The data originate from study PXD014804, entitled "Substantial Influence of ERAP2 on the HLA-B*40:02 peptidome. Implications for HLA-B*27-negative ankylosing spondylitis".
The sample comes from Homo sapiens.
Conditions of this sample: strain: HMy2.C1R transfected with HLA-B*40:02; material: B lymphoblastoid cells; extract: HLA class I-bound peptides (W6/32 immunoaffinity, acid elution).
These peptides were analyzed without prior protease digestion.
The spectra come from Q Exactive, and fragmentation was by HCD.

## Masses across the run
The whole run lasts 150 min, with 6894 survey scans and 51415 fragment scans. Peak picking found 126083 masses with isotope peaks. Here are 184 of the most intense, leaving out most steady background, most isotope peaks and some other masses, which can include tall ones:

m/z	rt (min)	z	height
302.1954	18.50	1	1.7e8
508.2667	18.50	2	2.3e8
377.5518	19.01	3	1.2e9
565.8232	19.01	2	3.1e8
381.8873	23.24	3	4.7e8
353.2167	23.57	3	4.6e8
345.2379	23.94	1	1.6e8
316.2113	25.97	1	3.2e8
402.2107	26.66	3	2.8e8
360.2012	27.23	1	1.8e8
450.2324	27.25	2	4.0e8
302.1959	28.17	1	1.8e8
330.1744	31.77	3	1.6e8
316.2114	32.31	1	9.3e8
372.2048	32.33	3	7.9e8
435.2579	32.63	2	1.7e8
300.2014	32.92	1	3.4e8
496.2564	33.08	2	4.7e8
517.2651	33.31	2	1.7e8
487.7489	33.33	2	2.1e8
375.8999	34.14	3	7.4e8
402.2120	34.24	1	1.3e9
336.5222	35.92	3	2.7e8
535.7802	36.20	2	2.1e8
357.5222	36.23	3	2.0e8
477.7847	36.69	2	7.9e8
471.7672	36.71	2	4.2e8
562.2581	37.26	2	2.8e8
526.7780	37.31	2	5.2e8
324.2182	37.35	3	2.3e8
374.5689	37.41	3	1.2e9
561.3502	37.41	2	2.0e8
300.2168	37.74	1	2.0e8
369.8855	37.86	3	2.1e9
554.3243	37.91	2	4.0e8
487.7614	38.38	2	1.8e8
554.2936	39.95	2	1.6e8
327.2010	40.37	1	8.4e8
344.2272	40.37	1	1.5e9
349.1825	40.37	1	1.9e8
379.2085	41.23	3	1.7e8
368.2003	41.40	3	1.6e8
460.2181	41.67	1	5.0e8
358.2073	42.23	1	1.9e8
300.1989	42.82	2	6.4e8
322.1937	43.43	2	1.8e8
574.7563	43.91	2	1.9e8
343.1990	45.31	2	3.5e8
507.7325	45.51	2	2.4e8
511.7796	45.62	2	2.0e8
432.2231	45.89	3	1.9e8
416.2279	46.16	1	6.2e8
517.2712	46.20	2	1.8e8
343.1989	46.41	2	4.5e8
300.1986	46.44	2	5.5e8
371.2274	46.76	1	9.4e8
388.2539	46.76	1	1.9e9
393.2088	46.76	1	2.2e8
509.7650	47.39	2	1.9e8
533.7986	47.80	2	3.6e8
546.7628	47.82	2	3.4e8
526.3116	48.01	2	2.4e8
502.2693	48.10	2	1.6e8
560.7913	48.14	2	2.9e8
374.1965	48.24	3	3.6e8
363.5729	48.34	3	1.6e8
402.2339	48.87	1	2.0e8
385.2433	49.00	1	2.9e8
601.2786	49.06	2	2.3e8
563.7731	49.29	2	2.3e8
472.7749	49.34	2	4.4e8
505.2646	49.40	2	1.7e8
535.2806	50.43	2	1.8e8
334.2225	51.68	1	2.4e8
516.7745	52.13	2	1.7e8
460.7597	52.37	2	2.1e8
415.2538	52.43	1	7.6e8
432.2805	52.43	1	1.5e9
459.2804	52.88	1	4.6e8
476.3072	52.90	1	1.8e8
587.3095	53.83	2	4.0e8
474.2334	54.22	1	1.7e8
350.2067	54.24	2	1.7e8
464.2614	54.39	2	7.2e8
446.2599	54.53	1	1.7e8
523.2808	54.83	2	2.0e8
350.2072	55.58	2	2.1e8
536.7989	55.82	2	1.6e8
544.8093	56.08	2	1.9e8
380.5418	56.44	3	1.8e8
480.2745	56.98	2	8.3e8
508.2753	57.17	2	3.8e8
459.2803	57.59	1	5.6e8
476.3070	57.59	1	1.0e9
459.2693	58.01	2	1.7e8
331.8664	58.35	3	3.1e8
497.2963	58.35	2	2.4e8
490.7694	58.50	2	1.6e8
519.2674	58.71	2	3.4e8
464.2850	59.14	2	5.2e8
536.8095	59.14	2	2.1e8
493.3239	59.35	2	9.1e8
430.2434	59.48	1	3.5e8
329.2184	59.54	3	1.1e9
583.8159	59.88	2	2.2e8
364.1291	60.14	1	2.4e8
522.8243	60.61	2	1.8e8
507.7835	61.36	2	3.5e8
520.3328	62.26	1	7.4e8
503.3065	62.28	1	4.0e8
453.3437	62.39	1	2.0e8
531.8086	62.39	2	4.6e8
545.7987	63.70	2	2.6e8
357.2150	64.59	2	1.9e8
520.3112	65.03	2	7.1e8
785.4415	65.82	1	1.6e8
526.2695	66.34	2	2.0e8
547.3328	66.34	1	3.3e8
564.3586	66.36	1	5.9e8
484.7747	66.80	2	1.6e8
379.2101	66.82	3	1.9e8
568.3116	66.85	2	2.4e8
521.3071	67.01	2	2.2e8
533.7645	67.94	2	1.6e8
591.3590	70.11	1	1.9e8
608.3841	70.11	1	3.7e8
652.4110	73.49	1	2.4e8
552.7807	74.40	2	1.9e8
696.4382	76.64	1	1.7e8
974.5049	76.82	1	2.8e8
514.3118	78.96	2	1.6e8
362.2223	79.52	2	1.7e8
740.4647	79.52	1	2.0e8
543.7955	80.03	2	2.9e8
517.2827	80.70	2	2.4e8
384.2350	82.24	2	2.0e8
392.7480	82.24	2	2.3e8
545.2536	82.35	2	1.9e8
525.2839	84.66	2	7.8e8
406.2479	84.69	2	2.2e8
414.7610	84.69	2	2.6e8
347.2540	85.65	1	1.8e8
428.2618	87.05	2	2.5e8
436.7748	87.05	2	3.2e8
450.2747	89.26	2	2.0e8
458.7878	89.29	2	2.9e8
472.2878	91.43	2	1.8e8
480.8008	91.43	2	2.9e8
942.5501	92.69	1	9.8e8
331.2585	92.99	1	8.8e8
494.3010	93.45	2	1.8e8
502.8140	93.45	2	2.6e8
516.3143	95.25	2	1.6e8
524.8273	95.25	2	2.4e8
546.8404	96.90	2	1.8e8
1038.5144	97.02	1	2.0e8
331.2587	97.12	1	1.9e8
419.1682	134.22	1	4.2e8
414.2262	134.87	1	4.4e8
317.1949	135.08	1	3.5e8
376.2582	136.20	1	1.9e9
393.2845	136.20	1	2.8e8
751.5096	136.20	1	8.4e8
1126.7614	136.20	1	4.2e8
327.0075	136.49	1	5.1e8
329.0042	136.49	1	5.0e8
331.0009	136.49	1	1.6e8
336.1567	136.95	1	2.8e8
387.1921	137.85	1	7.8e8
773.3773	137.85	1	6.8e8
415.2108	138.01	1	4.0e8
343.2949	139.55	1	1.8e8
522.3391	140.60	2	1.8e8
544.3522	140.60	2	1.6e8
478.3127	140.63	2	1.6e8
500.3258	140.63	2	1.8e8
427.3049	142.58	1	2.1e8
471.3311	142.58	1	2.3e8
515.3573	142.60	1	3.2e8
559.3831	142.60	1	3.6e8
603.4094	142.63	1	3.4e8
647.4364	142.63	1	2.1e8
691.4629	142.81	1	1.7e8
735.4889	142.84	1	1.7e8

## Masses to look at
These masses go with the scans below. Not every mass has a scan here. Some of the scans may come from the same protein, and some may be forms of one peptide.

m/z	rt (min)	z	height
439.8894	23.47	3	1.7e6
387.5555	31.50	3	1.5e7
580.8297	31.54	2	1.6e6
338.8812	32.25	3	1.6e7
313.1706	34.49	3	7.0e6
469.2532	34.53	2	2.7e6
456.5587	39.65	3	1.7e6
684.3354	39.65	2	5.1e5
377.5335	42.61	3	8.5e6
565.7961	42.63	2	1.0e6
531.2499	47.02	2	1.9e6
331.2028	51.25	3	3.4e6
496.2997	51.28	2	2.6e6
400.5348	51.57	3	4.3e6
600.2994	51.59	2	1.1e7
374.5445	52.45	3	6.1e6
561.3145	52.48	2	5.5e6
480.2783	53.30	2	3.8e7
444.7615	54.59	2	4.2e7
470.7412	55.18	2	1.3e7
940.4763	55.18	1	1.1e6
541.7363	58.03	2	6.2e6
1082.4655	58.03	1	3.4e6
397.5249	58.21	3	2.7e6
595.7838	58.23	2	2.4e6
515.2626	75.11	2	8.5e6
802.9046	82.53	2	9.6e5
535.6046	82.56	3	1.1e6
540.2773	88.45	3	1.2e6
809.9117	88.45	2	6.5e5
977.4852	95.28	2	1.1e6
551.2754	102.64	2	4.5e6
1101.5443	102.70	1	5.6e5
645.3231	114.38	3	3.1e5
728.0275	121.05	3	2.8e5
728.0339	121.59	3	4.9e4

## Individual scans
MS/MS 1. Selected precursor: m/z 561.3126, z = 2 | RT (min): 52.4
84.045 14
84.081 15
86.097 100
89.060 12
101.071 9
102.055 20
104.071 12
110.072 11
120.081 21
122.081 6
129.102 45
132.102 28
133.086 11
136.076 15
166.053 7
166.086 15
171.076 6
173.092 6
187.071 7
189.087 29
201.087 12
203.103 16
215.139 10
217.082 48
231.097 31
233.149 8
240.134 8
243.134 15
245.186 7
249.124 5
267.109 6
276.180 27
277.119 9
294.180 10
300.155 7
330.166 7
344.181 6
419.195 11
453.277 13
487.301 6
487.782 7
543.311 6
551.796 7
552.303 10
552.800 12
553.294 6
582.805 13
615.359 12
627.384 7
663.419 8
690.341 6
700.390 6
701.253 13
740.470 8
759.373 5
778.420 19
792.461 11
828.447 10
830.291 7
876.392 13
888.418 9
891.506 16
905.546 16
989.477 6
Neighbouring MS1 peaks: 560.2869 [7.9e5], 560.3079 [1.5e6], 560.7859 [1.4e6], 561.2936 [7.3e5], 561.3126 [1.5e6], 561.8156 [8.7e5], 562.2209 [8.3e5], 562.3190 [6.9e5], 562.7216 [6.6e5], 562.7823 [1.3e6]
Possible sequences:
  SELEKIQKF (confidence 99%)
From: Uncharacterized protein C5orf34 (C5orf34, Q96MH7)
What each peak is: y1 at 166.086, y2 at 294.180, y5 at 663.419, y6 at 792.461, y7 at 905.546, y7 2+ at 453.277, b2 at 217.082, b3 at 330.166, b6 at 700.390, b7 at 828.447, a2 at 189.087, parent-H2O 2+ at 552.303, parent-NH3 2+ at 552.800, imm. E-H2O at 84.045, imm. K-NH3 at 84.081, imm. L/I at 86.097, imm. Q at 101.071, imm. E at 102.055, imm. F at 120.081

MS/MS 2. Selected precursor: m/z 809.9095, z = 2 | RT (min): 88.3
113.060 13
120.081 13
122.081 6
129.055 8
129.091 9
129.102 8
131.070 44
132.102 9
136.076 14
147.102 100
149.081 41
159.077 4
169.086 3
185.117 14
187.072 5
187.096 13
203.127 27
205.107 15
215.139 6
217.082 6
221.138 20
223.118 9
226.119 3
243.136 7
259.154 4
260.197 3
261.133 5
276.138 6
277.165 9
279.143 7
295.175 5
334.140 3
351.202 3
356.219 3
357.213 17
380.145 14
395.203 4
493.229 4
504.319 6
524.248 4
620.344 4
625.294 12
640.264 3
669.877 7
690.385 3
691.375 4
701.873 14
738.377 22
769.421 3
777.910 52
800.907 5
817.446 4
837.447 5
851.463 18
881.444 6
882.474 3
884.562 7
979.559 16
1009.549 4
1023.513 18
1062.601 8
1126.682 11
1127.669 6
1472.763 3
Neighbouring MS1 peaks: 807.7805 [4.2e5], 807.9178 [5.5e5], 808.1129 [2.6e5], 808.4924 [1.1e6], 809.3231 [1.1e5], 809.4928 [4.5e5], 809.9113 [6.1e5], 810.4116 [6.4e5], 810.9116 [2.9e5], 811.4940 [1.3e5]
Possible sequences:
  TDYLM(ox)KILTERGY (confidence 99%)
From: Actin, cytoplasmic 2 (ACTG1, P63261) (or a close relative)
What each peak is: y3 at 395.203, y4 at 524.248, y5 at 625.294, y6 at 738.377, y7 at 851.463, y8 at 979.559, y10 2+ at 620.344, y11 2+ at 701.873, b2 at 217.082, b3 at 380.145, b4 at 493.229, b5 at 640.264, b7 at 881.444, y9-CH4SO at 1062.601, y11-CH4SO 2+ at 669.877, b7-CH4SO at 817.446, parent-CH4SO 2+ at 777.910, parent-H2O 2+ at 800.907, imm. Y at 136.076

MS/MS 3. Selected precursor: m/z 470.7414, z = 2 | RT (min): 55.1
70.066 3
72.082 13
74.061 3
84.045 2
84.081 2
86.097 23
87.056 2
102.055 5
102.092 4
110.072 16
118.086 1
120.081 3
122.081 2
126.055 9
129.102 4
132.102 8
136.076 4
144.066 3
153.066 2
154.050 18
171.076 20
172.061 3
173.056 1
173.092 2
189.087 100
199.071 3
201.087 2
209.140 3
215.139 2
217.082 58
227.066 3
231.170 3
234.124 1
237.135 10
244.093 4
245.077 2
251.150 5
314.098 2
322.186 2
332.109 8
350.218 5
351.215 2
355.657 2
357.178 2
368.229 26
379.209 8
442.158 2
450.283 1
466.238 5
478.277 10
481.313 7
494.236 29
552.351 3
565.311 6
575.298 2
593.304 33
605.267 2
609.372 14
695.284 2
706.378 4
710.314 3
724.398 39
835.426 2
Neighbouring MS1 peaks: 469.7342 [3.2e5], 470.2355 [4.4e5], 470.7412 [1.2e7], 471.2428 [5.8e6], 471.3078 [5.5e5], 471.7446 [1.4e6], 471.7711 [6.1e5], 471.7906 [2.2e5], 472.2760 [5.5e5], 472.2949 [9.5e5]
Possible sequences:
  SEDGAIHVI (confidence 99%)
From: SEC14-like protein 1 (SEC14L1, Q92503)
What each peak is: y1 at 132.102, y2 at 231.170, y3 at 368.229, y4 at 481.313, y5 at 552.351, y6 at 609.372, y7 at 724.398, b2 at 217.082, b3 at 332.109, b7 at 710.314, b7 2+ at 355.657, y3-H2O at 350.218, y8-H2O at 835.426, b2-H2O at 199.071, b3-H2O at 314.098, b5-H2O at 442.158, a2 at 189.087, internal-DG at 173.056, internal-HV-CO at 209.140, internal-ED-H2O at 227.066, internal-HV at 237.135, internal-DGA at 244.093, internal-ED at 245.077, internal-IH at 251.150, internal-AIH at 322.186, internal-DGAI at 357.178, internal-GAIH at 379.209, imm. V at 72.082, imm. E-H2O at 84.045, imm. L/I at 86.097, imm. E at 102.055, imm. H at 110.072

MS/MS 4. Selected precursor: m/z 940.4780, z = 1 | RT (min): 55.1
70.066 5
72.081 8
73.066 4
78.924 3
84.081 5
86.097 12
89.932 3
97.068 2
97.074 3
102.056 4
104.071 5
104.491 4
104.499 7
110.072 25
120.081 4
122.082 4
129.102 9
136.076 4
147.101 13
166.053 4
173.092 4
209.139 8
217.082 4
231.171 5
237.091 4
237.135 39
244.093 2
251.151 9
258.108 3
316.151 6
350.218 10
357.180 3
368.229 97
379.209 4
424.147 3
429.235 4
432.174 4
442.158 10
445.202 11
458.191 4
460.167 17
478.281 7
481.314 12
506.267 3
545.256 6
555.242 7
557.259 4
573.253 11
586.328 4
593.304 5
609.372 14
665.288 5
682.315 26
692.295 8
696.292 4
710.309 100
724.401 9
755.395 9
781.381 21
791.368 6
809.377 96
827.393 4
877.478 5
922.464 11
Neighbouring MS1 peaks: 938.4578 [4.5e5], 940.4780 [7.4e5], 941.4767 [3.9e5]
The same neutral mass as scan 3, in a different charge state and at about the same time. The peaks in common include scan 3's b2, b7, y2, y3, y4, y6 and y7.
Possible sequences:
  SEDGAIHVI (confidence 99%)
From: SEC14-like protein 1 (SEC14L1, Q92503)
What each peak is: y2 at 231.171, y3 at 368.229, y4 at 481.314, y6 at 609.372, y7 at 724.401, b2 at 217.082, b5 at 460.167, b6 at 573.253, b7 at 710.309, b8 at 809.377, y3-H2O at 350.218, b5-H2O at 442.158, b6-H2O at 555.242, b7-H2O at 692.295, b8-H2O at 791.368, a5 at 432.174, a6 at 545.256, a7 at 682.315, a8 at 781.381, parent-H2O at 922.464, internal-HV-CO at 209.139, internal-HV at 237.135, internal-DGA at 244.093, internal-IH at 251.151, internal-DGAI at 357.180, internal-GAIH at 379.209, imm. V at 72.081, imm. L/I at 86.097, imm. E at 102.056, imm. H at 110.072

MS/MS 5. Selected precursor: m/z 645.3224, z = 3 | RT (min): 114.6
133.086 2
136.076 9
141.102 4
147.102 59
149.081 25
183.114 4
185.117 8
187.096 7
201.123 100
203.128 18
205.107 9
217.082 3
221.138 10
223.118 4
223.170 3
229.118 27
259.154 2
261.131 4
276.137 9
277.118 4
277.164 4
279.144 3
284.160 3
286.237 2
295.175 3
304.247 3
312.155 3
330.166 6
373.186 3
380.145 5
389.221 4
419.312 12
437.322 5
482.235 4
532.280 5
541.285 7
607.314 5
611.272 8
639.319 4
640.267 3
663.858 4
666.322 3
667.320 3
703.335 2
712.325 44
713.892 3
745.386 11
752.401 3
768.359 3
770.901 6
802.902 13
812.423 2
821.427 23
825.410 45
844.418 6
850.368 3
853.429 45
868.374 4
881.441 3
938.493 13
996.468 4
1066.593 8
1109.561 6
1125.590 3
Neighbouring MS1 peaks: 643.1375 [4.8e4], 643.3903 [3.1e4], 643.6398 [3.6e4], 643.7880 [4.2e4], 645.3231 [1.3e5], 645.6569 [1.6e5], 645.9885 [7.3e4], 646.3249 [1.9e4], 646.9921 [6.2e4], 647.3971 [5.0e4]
Possible sequences:
  DLTDYLM(ox)KILTERGYS (confidence 99%)
From: Actin, cytoplasmic 2 (ACTG1, P63261) (or a close relative)
What each peak is: y4 at 482.235, y5 at 611.272, y6 at 712.325, y7 at 825.410, y8 at 938.493, y9 at 1066.593, y10 2+ at 607.314, y11 2+ at 663.858, y12 2+ at 745.386, y13 2+ at 802.902, y14 2+ at 853.429, b2 at 229.118, b3 at 330.166, b7 at 868.374, b8 at 996.468, b9 at 1109.561, y13-CH4SO 2+ at 770.901, y14-CH4SO 2+ at 821.427, y14-H2O 2+ at 844.418, b3-H2O at 312.155, b6-H2O at 703.335, b7-H2O at 850.368, a2 at 201.123, parent-H2O 3+ at 639.319, internal-TD at 217.082, internal-M(ox)K at 276.137, internal-TDY at 380.145, internal-LM(ox)K at 389.221, imm. Y at 136.076

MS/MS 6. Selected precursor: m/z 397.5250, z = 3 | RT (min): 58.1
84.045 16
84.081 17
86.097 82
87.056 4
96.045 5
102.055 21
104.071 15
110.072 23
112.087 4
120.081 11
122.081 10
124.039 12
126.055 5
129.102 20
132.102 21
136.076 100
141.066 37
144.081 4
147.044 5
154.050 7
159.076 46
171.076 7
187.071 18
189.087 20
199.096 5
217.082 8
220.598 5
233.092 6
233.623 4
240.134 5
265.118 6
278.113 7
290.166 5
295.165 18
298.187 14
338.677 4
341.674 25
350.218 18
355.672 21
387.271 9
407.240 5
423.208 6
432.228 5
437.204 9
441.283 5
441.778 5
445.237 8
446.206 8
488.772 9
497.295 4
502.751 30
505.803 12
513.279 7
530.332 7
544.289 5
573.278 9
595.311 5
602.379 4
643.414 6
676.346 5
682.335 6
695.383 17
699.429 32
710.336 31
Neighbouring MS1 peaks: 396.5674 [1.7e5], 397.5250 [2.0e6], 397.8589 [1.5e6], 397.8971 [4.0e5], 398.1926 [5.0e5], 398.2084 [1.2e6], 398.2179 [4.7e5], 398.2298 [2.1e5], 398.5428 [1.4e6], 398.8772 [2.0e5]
Possible sequences:
  GEDGRPFHYL (confidence 95%)
From: Small ribosomal subunit protein uS9m (MRPS9, P82933)
What each peak is: y1 at 132.102, y2 at 295.165, y3 at 432.228, y5 at 676.346, y5 2+ at 338.677, y7 2+ at 445.237, y8 2+ at 502.751, b2 at 187.071, a2 at 159.076, imm. E-H2O at 84.045, imm. L/I at 86.097, imm. E at 102.055, imm. H at 110.072, imm. R-NH3 at 112.087, imm. F at 120.081, imm. Y at 136.076

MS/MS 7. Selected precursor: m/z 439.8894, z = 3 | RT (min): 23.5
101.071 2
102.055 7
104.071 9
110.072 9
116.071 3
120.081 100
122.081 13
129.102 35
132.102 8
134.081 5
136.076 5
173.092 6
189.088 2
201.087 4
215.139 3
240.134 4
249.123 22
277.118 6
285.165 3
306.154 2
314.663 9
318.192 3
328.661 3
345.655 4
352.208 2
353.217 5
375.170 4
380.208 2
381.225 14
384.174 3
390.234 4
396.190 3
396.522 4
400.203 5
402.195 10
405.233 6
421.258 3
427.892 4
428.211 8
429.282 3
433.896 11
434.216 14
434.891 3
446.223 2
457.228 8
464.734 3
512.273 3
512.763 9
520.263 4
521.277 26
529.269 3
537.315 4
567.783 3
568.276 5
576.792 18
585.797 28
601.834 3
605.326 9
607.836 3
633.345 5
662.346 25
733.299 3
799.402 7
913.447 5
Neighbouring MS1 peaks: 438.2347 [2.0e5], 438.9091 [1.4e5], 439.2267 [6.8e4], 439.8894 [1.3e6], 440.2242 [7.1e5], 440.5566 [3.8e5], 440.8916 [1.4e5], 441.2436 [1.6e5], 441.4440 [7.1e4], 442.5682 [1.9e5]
Possible sequences:
  FEKNHGTRESL (confidence 99%)
From: Pre-mRNA-processing factor 6 (PRPF6, O94906)
What each peak is: y1 at 132.102, y5 at 605.326, y6 at 662.346, y7 at 799.402, y7 2+ at 400.203, y8 at 913.447, y8 2+ at 457.228, y9 2+ at 521.277, y10 2+ at 585.797, b2 at 277.118, b5 2+ at 328.661, y9-H2O 2+ at 512.273, y9-NH3 2+ at 512.763, y10-H2O 2+ at 576.792, a2 at 249.123, parent-NH3 3+ at 434.216, imm. E at 102.055, imm. H at 110.072, imm. F at 120.081

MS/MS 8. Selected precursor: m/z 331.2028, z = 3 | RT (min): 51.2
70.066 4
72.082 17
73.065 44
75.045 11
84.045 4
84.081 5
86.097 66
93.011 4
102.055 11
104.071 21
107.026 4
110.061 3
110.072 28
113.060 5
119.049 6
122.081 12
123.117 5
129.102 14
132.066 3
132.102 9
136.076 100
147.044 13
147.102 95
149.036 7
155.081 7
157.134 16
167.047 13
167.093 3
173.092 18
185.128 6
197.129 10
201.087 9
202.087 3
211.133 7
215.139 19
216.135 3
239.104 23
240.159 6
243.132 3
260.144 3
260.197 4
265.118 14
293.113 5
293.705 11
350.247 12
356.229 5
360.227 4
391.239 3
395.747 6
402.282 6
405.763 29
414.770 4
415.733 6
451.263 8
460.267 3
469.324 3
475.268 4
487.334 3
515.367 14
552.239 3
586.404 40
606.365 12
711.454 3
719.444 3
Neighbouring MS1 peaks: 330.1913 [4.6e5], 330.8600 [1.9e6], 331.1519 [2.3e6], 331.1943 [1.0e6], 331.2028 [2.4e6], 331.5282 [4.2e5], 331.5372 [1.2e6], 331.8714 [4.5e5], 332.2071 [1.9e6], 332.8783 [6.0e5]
Possible sequences:
  YEIAIRKV (confidence 99%)
From: Interleukin-10 receptor subunit alpha (IL10RA, Q13651)
What each peak is: y3 at 402.282, y4 at 515.367, y5 at 586.404, y5 2+ at 293.705, y6 2+ at 350.247, y7 2+ at 414.770, b2 at 293.113, y7-H2O 2+ at 405.763, a2 at 265.118, internal-AIRK at 469.324, imm. V at 72.082, imm. E-H2O at 84.045, imm. K-NH3 at 84.081, imm. L/I at 86.097, imm. E at 102.055, imm. Y at 136.076

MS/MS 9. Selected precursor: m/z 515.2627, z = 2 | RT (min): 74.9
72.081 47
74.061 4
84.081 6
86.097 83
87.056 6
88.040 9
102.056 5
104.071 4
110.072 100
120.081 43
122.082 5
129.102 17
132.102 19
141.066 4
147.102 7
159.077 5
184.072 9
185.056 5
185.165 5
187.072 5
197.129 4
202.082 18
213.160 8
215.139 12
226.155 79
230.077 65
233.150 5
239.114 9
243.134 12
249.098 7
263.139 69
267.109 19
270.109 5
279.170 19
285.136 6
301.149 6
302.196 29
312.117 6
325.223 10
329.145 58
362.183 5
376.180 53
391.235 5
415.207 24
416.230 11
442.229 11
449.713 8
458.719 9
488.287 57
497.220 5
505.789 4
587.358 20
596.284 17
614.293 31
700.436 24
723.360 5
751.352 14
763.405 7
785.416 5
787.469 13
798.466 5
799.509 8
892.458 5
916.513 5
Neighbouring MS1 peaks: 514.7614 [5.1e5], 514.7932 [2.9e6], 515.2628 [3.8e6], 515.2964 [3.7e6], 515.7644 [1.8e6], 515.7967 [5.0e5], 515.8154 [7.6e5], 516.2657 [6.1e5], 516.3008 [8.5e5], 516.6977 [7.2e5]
Possible sequences:
  HEFTVHFL (confidence 99%)
From: Uncharacterized protein C5orf34 (C5orf34, Q96MH7)
What each peak is: y1 at 132.102, y2 at 279.170, y3 at 416.230, y7 at 892.458, b2 at 267.109, b5 at 614.293, b6 at 751.352, b6 2+ at 376.180, b7 2+ at 449.713, b2-H2O at 249.098, b5-H2O at 596.284, a2 at 239.114, a6 at 723.360, internal-HF at 285.136, imm. V at 72.081, imm. T at 74.061, imm. L/I at 86.097, imm. E at 102.056, imm. H at 110.072, imm. F at 120.081
Another precursor seems to contribute: NDVLVPKPF (2+, m/z 514.79): b2 at 230.077, y2 at 263.139, b3 at 329.145, y3 at 391.235, b4 at 442.229, y4 at 488.287, y5 at 587.358, y6 at 700.436, y7 at 799.509

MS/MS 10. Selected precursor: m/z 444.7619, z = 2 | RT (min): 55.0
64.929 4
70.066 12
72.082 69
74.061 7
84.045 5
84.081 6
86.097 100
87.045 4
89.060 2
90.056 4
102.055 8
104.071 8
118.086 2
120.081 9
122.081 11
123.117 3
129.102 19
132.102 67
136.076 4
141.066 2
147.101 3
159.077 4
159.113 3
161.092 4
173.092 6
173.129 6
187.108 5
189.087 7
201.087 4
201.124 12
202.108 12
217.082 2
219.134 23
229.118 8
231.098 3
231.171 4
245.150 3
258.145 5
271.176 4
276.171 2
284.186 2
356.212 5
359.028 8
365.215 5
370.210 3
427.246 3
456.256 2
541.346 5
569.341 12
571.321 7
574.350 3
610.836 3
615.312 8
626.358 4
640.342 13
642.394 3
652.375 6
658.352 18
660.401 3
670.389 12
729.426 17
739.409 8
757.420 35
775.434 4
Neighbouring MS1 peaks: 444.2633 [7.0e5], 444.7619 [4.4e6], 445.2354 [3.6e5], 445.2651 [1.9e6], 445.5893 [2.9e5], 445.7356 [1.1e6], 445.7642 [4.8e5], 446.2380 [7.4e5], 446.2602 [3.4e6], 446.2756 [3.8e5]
Possible sequences:
  IDRAITSL (confidence 95%)
  LDRALTSL (confidence 5%)
From: Pre-mRNA-processing factor 6 (PRPF6, O94906) (or a close relative)
What each peak is for the first candidate: y1 at 132.102, y2 at 219.134, y6 at 660.401, y7 at 775.434, b2 at 229.118, b4 at 456.256, b5 at 569.341, b6 at 670.389, b7 at 757.420, y6-H2O at 642.394, b5-H2O 2+ at 276.171, b6-H2O at 652.375, b7-H2O at 739.409, b7-H2O 2+ at 370.210, a2 at 201.124, a5 at 541.346, a7 at 729.426, internal-TS-CO at 161.092, internal-TS at 189.087, imm. T at 74.061, imm. L/I at 86.097

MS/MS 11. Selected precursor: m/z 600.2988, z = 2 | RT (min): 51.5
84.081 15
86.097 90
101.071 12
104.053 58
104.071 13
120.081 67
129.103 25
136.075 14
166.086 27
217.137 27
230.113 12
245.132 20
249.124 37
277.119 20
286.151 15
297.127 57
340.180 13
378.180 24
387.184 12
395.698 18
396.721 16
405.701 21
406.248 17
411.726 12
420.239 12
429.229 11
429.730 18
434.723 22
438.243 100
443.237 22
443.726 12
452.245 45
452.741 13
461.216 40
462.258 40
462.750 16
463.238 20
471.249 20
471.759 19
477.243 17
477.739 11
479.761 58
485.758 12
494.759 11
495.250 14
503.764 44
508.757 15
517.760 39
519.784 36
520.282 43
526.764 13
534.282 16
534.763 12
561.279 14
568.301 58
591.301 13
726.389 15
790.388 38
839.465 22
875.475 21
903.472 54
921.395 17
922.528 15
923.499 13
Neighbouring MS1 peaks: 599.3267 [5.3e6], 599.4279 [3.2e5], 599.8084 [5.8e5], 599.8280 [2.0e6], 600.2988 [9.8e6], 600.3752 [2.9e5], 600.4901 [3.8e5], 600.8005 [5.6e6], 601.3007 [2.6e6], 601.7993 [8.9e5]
Possible sequences:
  REKM(ox)TQIMF (confidence 99%)
From: Actin, cytoplasmic 2 (ACTG1, P63261) (or a close relative)
What each peak is: y1 at 166.086, y2 at 297.127, b2 at 286.151, b4 at 561.279, b6 at 790.388, b6 2+ at 395.698, b7 at 903.472, b8 2+ at 517.760, b6-CH4SO at 726.389, b6-NH3 2+ at 387.184, b7-H2O 2+ at 443.237, b7-NH3 2+ at 443.726, b8-H2O 2+ at 508.757, a7 at 875.475, parent-CH4SO 2+ at 568.301, imm. K-NH3 at 84.081, imm. L/I at 86.097, imm. Q at 101.071, imm. M at 104.053, imm. F at 120.081

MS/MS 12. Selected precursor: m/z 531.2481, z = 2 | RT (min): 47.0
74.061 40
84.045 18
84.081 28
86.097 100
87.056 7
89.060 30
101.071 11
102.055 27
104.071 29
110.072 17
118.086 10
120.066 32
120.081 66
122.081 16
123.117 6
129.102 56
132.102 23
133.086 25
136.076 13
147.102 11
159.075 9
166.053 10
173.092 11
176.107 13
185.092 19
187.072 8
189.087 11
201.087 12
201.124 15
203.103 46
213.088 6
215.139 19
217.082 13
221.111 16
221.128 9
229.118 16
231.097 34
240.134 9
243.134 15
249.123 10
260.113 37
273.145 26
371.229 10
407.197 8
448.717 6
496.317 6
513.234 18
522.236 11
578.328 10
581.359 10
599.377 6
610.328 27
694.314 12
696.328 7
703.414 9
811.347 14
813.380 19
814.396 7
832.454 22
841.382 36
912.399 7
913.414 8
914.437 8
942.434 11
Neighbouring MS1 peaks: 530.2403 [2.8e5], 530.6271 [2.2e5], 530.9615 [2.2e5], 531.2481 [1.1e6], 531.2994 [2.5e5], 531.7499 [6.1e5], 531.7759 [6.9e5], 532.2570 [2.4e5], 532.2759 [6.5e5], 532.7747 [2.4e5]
Possible sequences:
  TERGYSFTT (confidence 95%)
From: Actin, cytoplasmic 2 (ACTG1, P63261) (or a close relative)
What each peak is: y1 at 120.066, y2 at 221.111, b2 at 231.097, b6 at 694.314, b7 at 841.382, b8 at 942.434, y1-H2O at 102.055, y7-H2O at 813.380, y7-H2O 2+ at 407.197, b2-H2O at 213.088, a1 at 74.061, a2 at 203.103, a8 at 914.437, parent-H2O 2+ at 522.236, imm. E-H2O at 84.045, imm. F at 120.081, imm. Y at 136.076

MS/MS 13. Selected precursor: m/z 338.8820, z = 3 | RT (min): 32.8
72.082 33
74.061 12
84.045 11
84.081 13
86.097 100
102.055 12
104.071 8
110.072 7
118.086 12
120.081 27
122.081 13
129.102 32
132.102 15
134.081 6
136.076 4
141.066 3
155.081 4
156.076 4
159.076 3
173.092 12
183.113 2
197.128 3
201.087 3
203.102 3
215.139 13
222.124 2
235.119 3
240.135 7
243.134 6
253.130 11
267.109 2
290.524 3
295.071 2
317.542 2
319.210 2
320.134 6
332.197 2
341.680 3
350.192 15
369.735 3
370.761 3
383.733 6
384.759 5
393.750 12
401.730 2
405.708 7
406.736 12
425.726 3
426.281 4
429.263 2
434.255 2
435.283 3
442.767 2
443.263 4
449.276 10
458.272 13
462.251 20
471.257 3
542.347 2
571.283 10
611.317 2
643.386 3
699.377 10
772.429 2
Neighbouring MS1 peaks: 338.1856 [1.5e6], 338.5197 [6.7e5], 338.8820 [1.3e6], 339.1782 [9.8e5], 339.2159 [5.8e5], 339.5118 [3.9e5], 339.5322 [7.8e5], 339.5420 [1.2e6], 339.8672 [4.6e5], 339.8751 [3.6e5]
Possible sequences:
  KERKLELV (confidence 40%)
  something else (confidence 60%)
From: Rho guanine nucleotide exchange factor TIAM2 (TIAM2, Q8IVF5), if the peptide is right
What each peak is: y1 at 118.086, b4 at 542.347, b7 2+ at 449.276, b2-H2O at 240.135, b5-H2O 2+ at 319.210, b6-H2O 2+ at 383.733, imm. V at 72.082, imm. E-H2O at 84.045, imm. K-NH3 at 84.081, imm. L/I at 86.097, imm. E at 102.055

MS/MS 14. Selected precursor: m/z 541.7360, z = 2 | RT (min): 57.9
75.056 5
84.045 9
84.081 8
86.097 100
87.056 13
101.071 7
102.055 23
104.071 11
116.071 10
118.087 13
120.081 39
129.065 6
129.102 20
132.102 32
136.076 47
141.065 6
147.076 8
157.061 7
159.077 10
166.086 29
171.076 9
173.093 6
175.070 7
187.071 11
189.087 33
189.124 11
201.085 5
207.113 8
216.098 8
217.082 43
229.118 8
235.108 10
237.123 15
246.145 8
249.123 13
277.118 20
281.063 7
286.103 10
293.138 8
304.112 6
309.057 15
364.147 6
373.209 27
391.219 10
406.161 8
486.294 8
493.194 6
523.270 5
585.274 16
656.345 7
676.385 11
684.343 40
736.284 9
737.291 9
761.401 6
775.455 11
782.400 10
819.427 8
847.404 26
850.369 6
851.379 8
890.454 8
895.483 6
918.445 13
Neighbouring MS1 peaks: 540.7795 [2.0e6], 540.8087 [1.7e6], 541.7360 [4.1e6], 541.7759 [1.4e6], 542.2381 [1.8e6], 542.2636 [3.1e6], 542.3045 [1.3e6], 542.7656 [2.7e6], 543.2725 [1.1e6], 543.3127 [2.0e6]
Possible sequences:
  SEFEENTNL (confidence 99%)
From: Swi5-dependent recombination DNA repair protein 1 homolog (SFR1, Q86XK3)
What each peak is: y1 at 132.102, y2 at 246.145, b2 at 217.082, b3 at 364.147, b4 at 493.194, b6 at 736.284, y2-NH3 at 229.118, a2 at 189.087, internal-EFE at 406.161, imm. E-H2O at 84.045, imm. L/I at 86.097, imm. N at 87.056, imm. E at 102.055, imm. F at 120.081

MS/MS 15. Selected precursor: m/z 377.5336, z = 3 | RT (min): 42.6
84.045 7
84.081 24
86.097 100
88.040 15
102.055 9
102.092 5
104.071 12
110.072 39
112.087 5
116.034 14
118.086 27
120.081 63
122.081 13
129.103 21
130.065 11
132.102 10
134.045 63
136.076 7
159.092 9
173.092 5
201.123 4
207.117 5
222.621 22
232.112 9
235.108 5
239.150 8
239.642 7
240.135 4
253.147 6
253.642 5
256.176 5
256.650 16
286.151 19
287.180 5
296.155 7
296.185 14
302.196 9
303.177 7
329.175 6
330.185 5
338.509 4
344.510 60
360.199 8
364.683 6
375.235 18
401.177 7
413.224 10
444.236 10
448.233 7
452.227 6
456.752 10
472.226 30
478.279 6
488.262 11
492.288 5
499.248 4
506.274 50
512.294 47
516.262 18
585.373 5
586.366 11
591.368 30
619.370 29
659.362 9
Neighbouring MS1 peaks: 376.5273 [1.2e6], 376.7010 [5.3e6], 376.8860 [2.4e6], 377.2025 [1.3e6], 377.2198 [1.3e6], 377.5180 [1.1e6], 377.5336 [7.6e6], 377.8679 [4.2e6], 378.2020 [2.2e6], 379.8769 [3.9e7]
Possible sequences:
  REWFHRTV (confidence 99%)
From: Pre-mRNA-processing factor 6 (PRPF6, O94906)
What each peak is: y1 at 118.086, y3 at 375.235, y4 at 512.294, y4 2+ at 256.650, y5 at 659.362, y5 2+ at 330.185, b2 at 286.151, b3 at 472.226, y2-H2O at 201.123, a3 at 444.236, imm. E-H2O at 84.045, imm. E at 102.055, imm. H at 110.072, imm. R-NH3 at 112.087, imm. F at 120.081, imm. W at 159.092

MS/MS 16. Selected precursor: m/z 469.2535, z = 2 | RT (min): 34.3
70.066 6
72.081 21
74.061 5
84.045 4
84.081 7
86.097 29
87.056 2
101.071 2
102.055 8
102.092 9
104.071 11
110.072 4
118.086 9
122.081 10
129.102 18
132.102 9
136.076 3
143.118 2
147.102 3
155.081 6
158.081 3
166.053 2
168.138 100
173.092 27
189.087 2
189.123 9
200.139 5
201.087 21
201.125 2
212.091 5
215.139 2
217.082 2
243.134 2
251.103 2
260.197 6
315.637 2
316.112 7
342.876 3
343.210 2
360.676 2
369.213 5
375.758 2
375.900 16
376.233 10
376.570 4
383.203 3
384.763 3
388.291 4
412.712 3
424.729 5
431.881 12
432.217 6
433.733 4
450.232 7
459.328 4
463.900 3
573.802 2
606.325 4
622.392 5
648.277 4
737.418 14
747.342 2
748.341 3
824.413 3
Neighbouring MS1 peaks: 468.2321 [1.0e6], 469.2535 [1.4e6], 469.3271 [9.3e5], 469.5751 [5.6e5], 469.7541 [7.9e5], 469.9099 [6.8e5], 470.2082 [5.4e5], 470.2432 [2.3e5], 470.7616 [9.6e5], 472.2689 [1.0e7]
Possible sequences:
  AEDYAKKL (confidence 99%)
From: 6-phosphogluconolactonase (PGLS, O95336)
What each peak is: y1 at 132.102, y2 at 260.197, y3 at 388.291, y4 at 459.328, y5 at 622.392, y6 at 737.418, y6 2+ at 369.213, y7 2+ at 433.733, b2 at 201.087, b3 at 316.112, y7-H2O 2+ at 424.729, a2 at 173.092, imm. E-H2O at 84.045, imm. K-NH3 at 84.081, imm. L/I at 86.097, imm. E at 102.055, imm. Y at 136.076

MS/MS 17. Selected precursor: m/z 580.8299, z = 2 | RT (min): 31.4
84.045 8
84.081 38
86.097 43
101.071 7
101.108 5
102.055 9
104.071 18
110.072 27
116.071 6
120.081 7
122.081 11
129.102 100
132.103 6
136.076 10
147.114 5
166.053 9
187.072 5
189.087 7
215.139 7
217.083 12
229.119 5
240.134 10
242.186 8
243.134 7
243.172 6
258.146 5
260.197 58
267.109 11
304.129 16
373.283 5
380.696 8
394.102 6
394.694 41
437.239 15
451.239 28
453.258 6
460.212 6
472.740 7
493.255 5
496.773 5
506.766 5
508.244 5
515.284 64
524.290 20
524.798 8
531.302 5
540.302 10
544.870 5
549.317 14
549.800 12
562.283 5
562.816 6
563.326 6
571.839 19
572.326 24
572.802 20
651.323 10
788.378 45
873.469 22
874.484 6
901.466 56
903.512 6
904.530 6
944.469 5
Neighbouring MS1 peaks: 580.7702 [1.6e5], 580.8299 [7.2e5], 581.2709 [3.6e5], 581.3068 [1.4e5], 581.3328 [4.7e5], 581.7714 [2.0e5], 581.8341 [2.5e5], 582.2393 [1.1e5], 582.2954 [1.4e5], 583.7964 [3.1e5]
Possible sequences:
  HERVEHIKL (confidence 99%)
From: Methylcrotonoyl-CoA carboxylase beta chain, mitochondrial (MCCC2, Q9HCC0)
What each peak is: y1 at 132.103, y2 at 260.197, y3 at 373.283, b2 at 267.109, b5 at 651.323, b6 at 788.378, b6 2+ at 394.694, b7 at 901.466, b7 2+ at 451.239, b8 2+ at 515.284, y2-H2O at 242.186, y2-NH3 at 243.172, b8-NH3 2+ at 506.766, a7 at 873.469, parent-NH3 2+ at 572.326, internal-VE at 229.119, imm. E-H2O at 84.045, imm. K-NH3 at 84.081, imm. L/I at 86.097, imm. K at 101.108, imm. E at 102.055, imm. H at 110.072

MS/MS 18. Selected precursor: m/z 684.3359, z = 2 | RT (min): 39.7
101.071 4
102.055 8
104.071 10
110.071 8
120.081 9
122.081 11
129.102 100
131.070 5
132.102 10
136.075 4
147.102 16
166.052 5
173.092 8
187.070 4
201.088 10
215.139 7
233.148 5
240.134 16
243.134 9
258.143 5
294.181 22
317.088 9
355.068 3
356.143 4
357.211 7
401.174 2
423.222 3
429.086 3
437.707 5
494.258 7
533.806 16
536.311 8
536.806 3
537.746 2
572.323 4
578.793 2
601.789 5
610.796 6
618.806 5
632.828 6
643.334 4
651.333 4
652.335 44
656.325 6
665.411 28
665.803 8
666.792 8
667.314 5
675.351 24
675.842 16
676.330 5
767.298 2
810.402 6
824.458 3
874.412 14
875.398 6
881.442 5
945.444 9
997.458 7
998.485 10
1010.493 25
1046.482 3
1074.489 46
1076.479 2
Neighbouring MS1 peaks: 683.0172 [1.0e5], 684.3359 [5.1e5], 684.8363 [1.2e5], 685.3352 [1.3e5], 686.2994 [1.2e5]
Possible sequences:
  IERM(ox)VNDAEKF (confidence 99%)
From: Endoplasmic reticulum chaperone BiP (HSPA5, P11021)
What each peak is: y2 at 294.181, y3 at 423.222, y4 at 494.258, b2 at 243.134, b7 at 874.412, b7 2+ at 437.707, b8 at 945.444, b9 at 1074.489, b9 2+ at 537.746, b10 2+ at 601.789, b8-CH4SO at 881.442, b9-CH4SO at 1010.493, a2 at 215.139, parent-CH4SO 2+ at 652.335, imm. E at 102.055, imm. F at 120.081

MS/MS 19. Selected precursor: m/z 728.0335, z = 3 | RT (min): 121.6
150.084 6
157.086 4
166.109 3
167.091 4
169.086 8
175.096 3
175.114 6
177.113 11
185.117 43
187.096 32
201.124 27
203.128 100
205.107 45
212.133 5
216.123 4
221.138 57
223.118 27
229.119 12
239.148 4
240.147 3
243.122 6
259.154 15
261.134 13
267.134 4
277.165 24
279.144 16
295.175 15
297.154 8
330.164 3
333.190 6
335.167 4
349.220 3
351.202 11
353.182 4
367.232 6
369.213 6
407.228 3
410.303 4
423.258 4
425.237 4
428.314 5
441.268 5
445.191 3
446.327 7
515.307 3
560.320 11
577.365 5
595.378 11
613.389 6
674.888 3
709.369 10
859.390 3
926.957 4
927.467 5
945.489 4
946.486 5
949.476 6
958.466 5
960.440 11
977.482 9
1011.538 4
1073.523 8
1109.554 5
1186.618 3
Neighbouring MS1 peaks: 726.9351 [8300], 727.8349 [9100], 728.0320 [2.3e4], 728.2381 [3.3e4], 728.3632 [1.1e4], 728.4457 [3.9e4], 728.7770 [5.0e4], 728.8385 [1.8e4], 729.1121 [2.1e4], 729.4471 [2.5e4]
Compared with scan 5, the neutral mass is about 248.13 Da heavier. The peaks in common include scan 5's b2, b3 and b9. Moved by the same mass, divided by the ion's charge: that scan's y5 to 859.390 (y7 here), y6 to 960.440 (y8 here), y7 to 1073.523 (y9 here), y8 to 1186.618 (y10 here), y13 2+ to 926.957 (y15 2+ here).
Possible sequences:
  DLTDYLM(ox)KILTERGYSFT (confidence 90%)
From: Actin, cytoplasmic 2 (ACTG1, P63261) (or a close relative)
What each peak is: y2 at 267.134, y7 at 859.390, y8 at 960.440, y9 at 1073.523, y10 at 1186.618, y15 2+ at 926.957, y16 2+ at 977.482, b2 at 229.119, b3 at 330.164, b4 at 445.191, b9 at 1109.554, b16 2+ at 958.466, y16-CH4SO 2+ at 945.489, b16-H2O 2+ at 949.476, a2 at 201.124

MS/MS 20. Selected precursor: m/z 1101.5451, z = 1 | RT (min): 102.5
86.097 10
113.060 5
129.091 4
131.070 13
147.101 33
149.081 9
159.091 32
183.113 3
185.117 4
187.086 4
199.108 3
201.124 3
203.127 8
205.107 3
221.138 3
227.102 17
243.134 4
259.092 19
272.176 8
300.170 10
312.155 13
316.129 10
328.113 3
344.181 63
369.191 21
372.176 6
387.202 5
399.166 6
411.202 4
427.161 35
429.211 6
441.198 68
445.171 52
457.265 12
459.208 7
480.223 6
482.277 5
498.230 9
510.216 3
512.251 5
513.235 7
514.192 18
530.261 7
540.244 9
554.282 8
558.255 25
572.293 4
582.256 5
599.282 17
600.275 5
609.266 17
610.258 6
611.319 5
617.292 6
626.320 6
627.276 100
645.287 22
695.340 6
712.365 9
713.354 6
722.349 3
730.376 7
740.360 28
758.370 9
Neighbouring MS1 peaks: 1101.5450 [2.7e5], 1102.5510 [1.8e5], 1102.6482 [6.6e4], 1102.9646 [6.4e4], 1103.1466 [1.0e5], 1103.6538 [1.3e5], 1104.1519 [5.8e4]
Possible sequences:
  EEWLSIPEV (confidence 99%)
From: Pre-mRNA-processing factor 6 (PRPF6, O94906)
What each peak is: y3 at 344.181, y4 at 457.265, b2 at 259.092, b3 at 445.171, b4 at 558.255, b5 at 645.287, b6 at 758.370, b4-H2O at 540.244, b5-H2O at 627.276, b6-H2O at 740.360, a4 at 530.261, a5 at 617.292, a6 at 730.376, internal-LS-H2O at 183.113, internal-PE-CO at 199.108, internal-LS at 201.124, internal-PE at 227.102, internal-WL-CO at 272.176, internal-WL at 300.170, internal-EW at 316.129, internal-WLS-H2O at 369.191, internal-WLS at 387.202, internal-EWL-H2O at 411.202, internal-EWL at 429.211, imm. L/I at 86.097, imm. W at 159.091

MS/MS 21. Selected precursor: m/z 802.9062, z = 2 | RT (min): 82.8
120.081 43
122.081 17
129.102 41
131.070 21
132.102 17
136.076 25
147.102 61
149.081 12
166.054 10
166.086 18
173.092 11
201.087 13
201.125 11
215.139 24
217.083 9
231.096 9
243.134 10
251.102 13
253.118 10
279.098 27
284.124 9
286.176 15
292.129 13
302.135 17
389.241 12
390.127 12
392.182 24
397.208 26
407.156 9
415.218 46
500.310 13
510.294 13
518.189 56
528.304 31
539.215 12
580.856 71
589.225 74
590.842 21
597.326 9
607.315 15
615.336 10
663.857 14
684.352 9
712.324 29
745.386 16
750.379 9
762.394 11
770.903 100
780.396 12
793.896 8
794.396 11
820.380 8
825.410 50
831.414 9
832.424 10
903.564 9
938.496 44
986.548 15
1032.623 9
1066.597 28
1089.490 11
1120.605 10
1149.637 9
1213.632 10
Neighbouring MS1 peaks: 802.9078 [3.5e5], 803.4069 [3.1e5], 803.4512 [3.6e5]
Relative to scan 5, the neutral mass is about 329.15 Da lighter. The peaks in common include scan 5's y6, y7, y8, y9, y10 2+, y11 2+ and y12 2+. Shifted by that mass: scan 5's b7 to 539.215 (b4 here), b9 to 780.396 (b6 here).
Possible sequences:
  DYLM(ox)KILTERGYS (confidence 99%)
From: Actin, cytoplasmic 2 (ACTG1, P63261) (or a close relative)
What each peak is: y6 at 712.324, y7 at 825.410, y8 at 938.496, y9 at 1066.597, y10 at 1213.632, y10 2+ at 607.315, y11 2+ at 663.857, y12 2+ at 745.386, b2 at 279.098, b3 at 392.182, b4 at 539.215, b6 at 780.396, b12 2+ at 750.379, b6-H2O at 762.394, a2 at 251.102, parent-CH4SO 2+ at 770.903, parent-H2O 2+ at 793.896, parent-NH3 2+ at 794.396, imm. Y at 136.076

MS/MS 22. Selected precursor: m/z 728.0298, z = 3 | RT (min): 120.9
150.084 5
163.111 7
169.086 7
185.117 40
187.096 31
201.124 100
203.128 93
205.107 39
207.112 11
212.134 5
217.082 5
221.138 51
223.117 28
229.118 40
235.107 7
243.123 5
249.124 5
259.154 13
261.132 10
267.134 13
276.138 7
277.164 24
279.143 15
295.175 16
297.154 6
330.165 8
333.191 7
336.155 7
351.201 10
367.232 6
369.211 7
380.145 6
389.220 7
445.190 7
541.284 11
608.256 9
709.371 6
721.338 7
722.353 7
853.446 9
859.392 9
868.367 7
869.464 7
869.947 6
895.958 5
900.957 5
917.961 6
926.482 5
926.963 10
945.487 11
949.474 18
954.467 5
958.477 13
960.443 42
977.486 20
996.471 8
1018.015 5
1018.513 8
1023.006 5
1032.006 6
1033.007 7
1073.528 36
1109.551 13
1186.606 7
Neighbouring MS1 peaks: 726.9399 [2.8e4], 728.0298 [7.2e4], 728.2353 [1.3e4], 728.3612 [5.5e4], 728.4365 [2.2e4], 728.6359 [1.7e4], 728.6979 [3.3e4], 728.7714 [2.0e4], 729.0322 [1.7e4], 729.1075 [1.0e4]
The same precursor as scan 19. The peaks in common include that scan's b16 2+, y2, y7, y8, y9, y10, y15 2+ and y16 2+.
Possible sequences:
  DLTDYLM(ox)KILTERGYSFT (confidence 99%)
From: Actin, cytoplasmic 2 (ACTG1, P63261) (or a close relative)
What each peak is: y2 at 267.134, y7 at 859.392, y8 at 960.443, y9 at 1073.528, y10 at 1186.606, y15 2+ at 926.963, y16 2+ at 977.486, b2 at 229.118, b3 at 330.165, b4 at 445.190, b5 at 608.256, b6 at 721.338, b7 at 868.367, b8 at 996.471, b9 at 1109.551, b16 2+ at 958.477, b17 2+ at 1032.006, y2-H2O at 249.124, y3-H2O at 336.155, y15-H2O 2+ at 917.961, y16-CH4SO 2+ at 945.487, b16-H2O 2+ at 949.474, b17-H2O 2+ at 1023.006, a2 at 201.124, parent-NH3 3+ at 722.353, internal-SF-CO at 207.112, internal-TD at 217.082, internal-SF at 235.107, internal-M(ox)K at 276.138, internal-TDY at 380.145, internal-LM(ox)K at 389.220

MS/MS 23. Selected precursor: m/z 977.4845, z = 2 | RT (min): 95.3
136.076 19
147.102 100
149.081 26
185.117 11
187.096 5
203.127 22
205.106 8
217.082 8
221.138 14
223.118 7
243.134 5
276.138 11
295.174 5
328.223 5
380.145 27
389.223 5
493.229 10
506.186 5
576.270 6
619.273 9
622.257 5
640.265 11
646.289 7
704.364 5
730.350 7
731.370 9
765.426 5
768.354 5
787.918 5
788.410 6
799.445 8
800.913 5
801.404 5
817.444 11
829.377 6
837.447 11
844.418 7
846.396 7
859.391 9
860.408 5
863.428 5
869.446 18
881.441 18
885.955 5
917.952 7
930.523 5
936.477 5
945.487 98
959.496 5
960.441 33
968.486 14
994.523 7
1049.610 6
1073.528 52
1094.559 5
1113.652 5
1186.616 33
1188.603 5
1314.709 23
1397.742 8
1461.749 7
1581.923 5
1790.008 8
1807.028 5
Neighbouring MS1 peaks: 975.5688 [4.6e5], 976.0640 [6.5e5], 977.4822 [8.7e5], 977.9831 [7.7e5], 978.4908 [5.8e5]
Against scan 22, the neutral mass is about 228.11 Da lighter. Recurring here: that scan's y7, y8, y9 and y10. Shifted by that mass: that scan's b4 to 217.082 (b2 here), b5 to 380.145 (b3 here), b6 to 493.229 (b4 here), b7 to 640.265 (b5 here), b8 to 768.354 (b6 here).
Possible sequences:
  TDYLM(ox)KILTERGYSFT (confidence 99%)
From: Actin, cytoplasmic 2 (ACTG1, P63261) (or a close relative)
What each peak is: y6 at 730.350, y7 at 859.391, y8 at 960.441, y9 at 1073.528, y10 at 1186.616, y11 at 1314.709, y12 at 1461.749, y12 2+ at 731.370, y13 2+ at 787.918, y14 2+ at 869.446, b2 at 217.082, b3 at 380.145, b4 at 493.229, b5 at 640.265, b6 at 768.354, b7 at 881.441, b8 at 994.523, b13 2+ at 800.913, b14 2+ at 844.418, b15 2+ at 917.952, y12-CH4SO at 1397.742, y14-CH4SO 2+ at 837.447, b5-CH4SO at 576.270, b5-H2O at 622.257, b6-CH4SO at 704.364, b7-CH4SO at 817.444, b7-H2O at 863.428, b8-CH4SO at 930.523, parent-CH4SO 2+ at 945.487, parent-H2O 2+ at 968.486, internal-M(ox)K at 276.138, internal-ILT at 328.223, internal-LM(ox)K at 389.223, imm. Y at 136.076

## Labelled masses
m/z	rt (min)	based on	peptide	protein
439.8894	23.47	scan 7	FEKNHGTRESL	PRPF6
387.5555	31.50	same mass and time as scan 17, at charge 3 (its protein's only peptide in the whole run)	HERVEHIKL	MCCC2 (rests on one peptide)
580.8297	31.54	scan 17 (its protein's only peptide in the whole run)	HERVEHIKL	MCCC2 (rests on one peptide)
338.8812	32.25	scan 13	KERKLELV (only a guess)	TIAM2, if the peptide is right
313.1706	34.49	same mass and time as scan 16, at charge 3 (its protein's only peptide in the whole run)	AEDYAKKL	PGLS (rests on one peptide)
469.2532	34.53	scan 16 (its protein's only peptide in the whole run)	AEDYAKKL	PGLS (rests on one peptide)
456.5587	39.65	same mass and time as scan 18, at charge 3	IERM(ox)VNDAEKF	HSPA5
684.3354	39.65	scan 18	IERM(ox)VNDAEKF	HSPA5
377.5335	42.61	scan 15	REWFHRTV	PRPF6
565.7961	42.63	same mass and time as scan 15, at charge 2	REWFHRTV	PRPF6
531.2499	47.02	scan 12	TERGYSFTT	ACTG1 (or a close relative)
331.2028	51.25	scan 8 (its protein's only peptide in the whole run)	YEIAIRKV	IL10RA (rests on one peptide)
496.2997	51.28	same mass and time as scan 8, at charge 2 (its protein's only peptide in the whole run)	YEIAIRKV	IL10RA (rests on one peptide)
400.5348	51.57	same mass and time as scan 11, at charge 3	REKM(ox)TQIMF	ACTG1 (or a close relative)
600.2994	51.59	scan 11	REKM(ox)TQIMF	ACTG1 (or a close relative)
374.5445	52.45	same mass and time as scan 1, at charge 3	SELEKIQKF	C5orf34
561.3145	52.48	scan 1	SELEKIQKF	C5orf34
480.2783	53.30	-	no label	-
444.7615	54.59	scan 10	IDRAITSL	PRPF6 (or a close relative)
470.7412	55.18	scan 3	SEDGAIHVI	SEC14L1
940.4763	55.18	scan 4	SEDGAIHVI	SEC14L1
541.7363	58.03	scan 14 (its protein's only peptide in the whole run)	SEFEENTNL	SFR1 (rests on one peptide)
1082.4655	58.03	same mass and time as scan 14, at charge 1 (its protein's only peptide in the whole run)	SEFEENTNL	SFR1 (rests on one peptide)
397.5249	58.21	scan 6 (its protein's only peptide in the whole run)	GEDGRPFHYL	MRPS9 (rests on one peptide)
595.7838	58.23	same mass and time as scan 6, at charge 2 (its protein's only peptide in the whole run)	GEDGRPFHYL	MRPS9 (rests on one peptide)
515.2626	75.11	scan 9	HEFTVHFL	C5orf34
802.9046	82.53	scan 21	DYLM(ox)KILTERGYS	ACTG1 (or a close relative)
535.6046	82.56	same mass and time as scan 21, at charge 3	DYLM(ox)KILTERGYS	ACTG1 (or a close relative)
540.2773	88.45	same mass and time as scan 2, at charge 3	TDYLM(ox)KILTERGY	ACTG1 (or a close relative)
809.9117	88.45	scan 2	TDYLM(ox)KILTERGY	ACTG1 (or a close relative)
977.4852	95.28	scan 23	TDYLM(ox)KILTERGYSFT	ACTG1 (or a close relative)
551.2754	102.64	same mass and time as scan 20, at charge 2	EEWLSIPEV	PRPF6
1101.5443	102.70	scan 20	EEWLSIPEV	PRPF6
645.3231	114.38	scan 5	DLTDYLM(ox)KILTERGYS	ACTG1 (or a close relative)
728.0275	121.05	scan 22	DLTDYLM(ox)KILTERGYSFT	ACTG1 (or a close relative)
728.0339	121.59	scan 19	DLTDYLM(ox)KILTERGYSFT	ACTG1 (or a close relative)

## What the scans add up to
- Scans 1 and 9: 2 peptides of Uncharacterized protein C5orf34 (C5orf34, Q96MH7). These scans cover residues 141-148 and 564-572 of its 638 residues.
- Scans 2, 5, 11, 12, 19, 21, 22 and 23: 7 peptides of Actin, cytoplasmic 2 (ACTG1, P63261). These scans cover residues 116-124 and 184-202 of its 375 residues. Each could also come from a close relative.
- Scans 7, 10, 15 and 20: 4 peptides of Pre-mRNA-processing factor 6 (PRPF6, O94906). These scans cover residues 155-163, 487-494, 583-593 and 861-868 of its 941 residues. 1 of the peptides could also come from a close relative.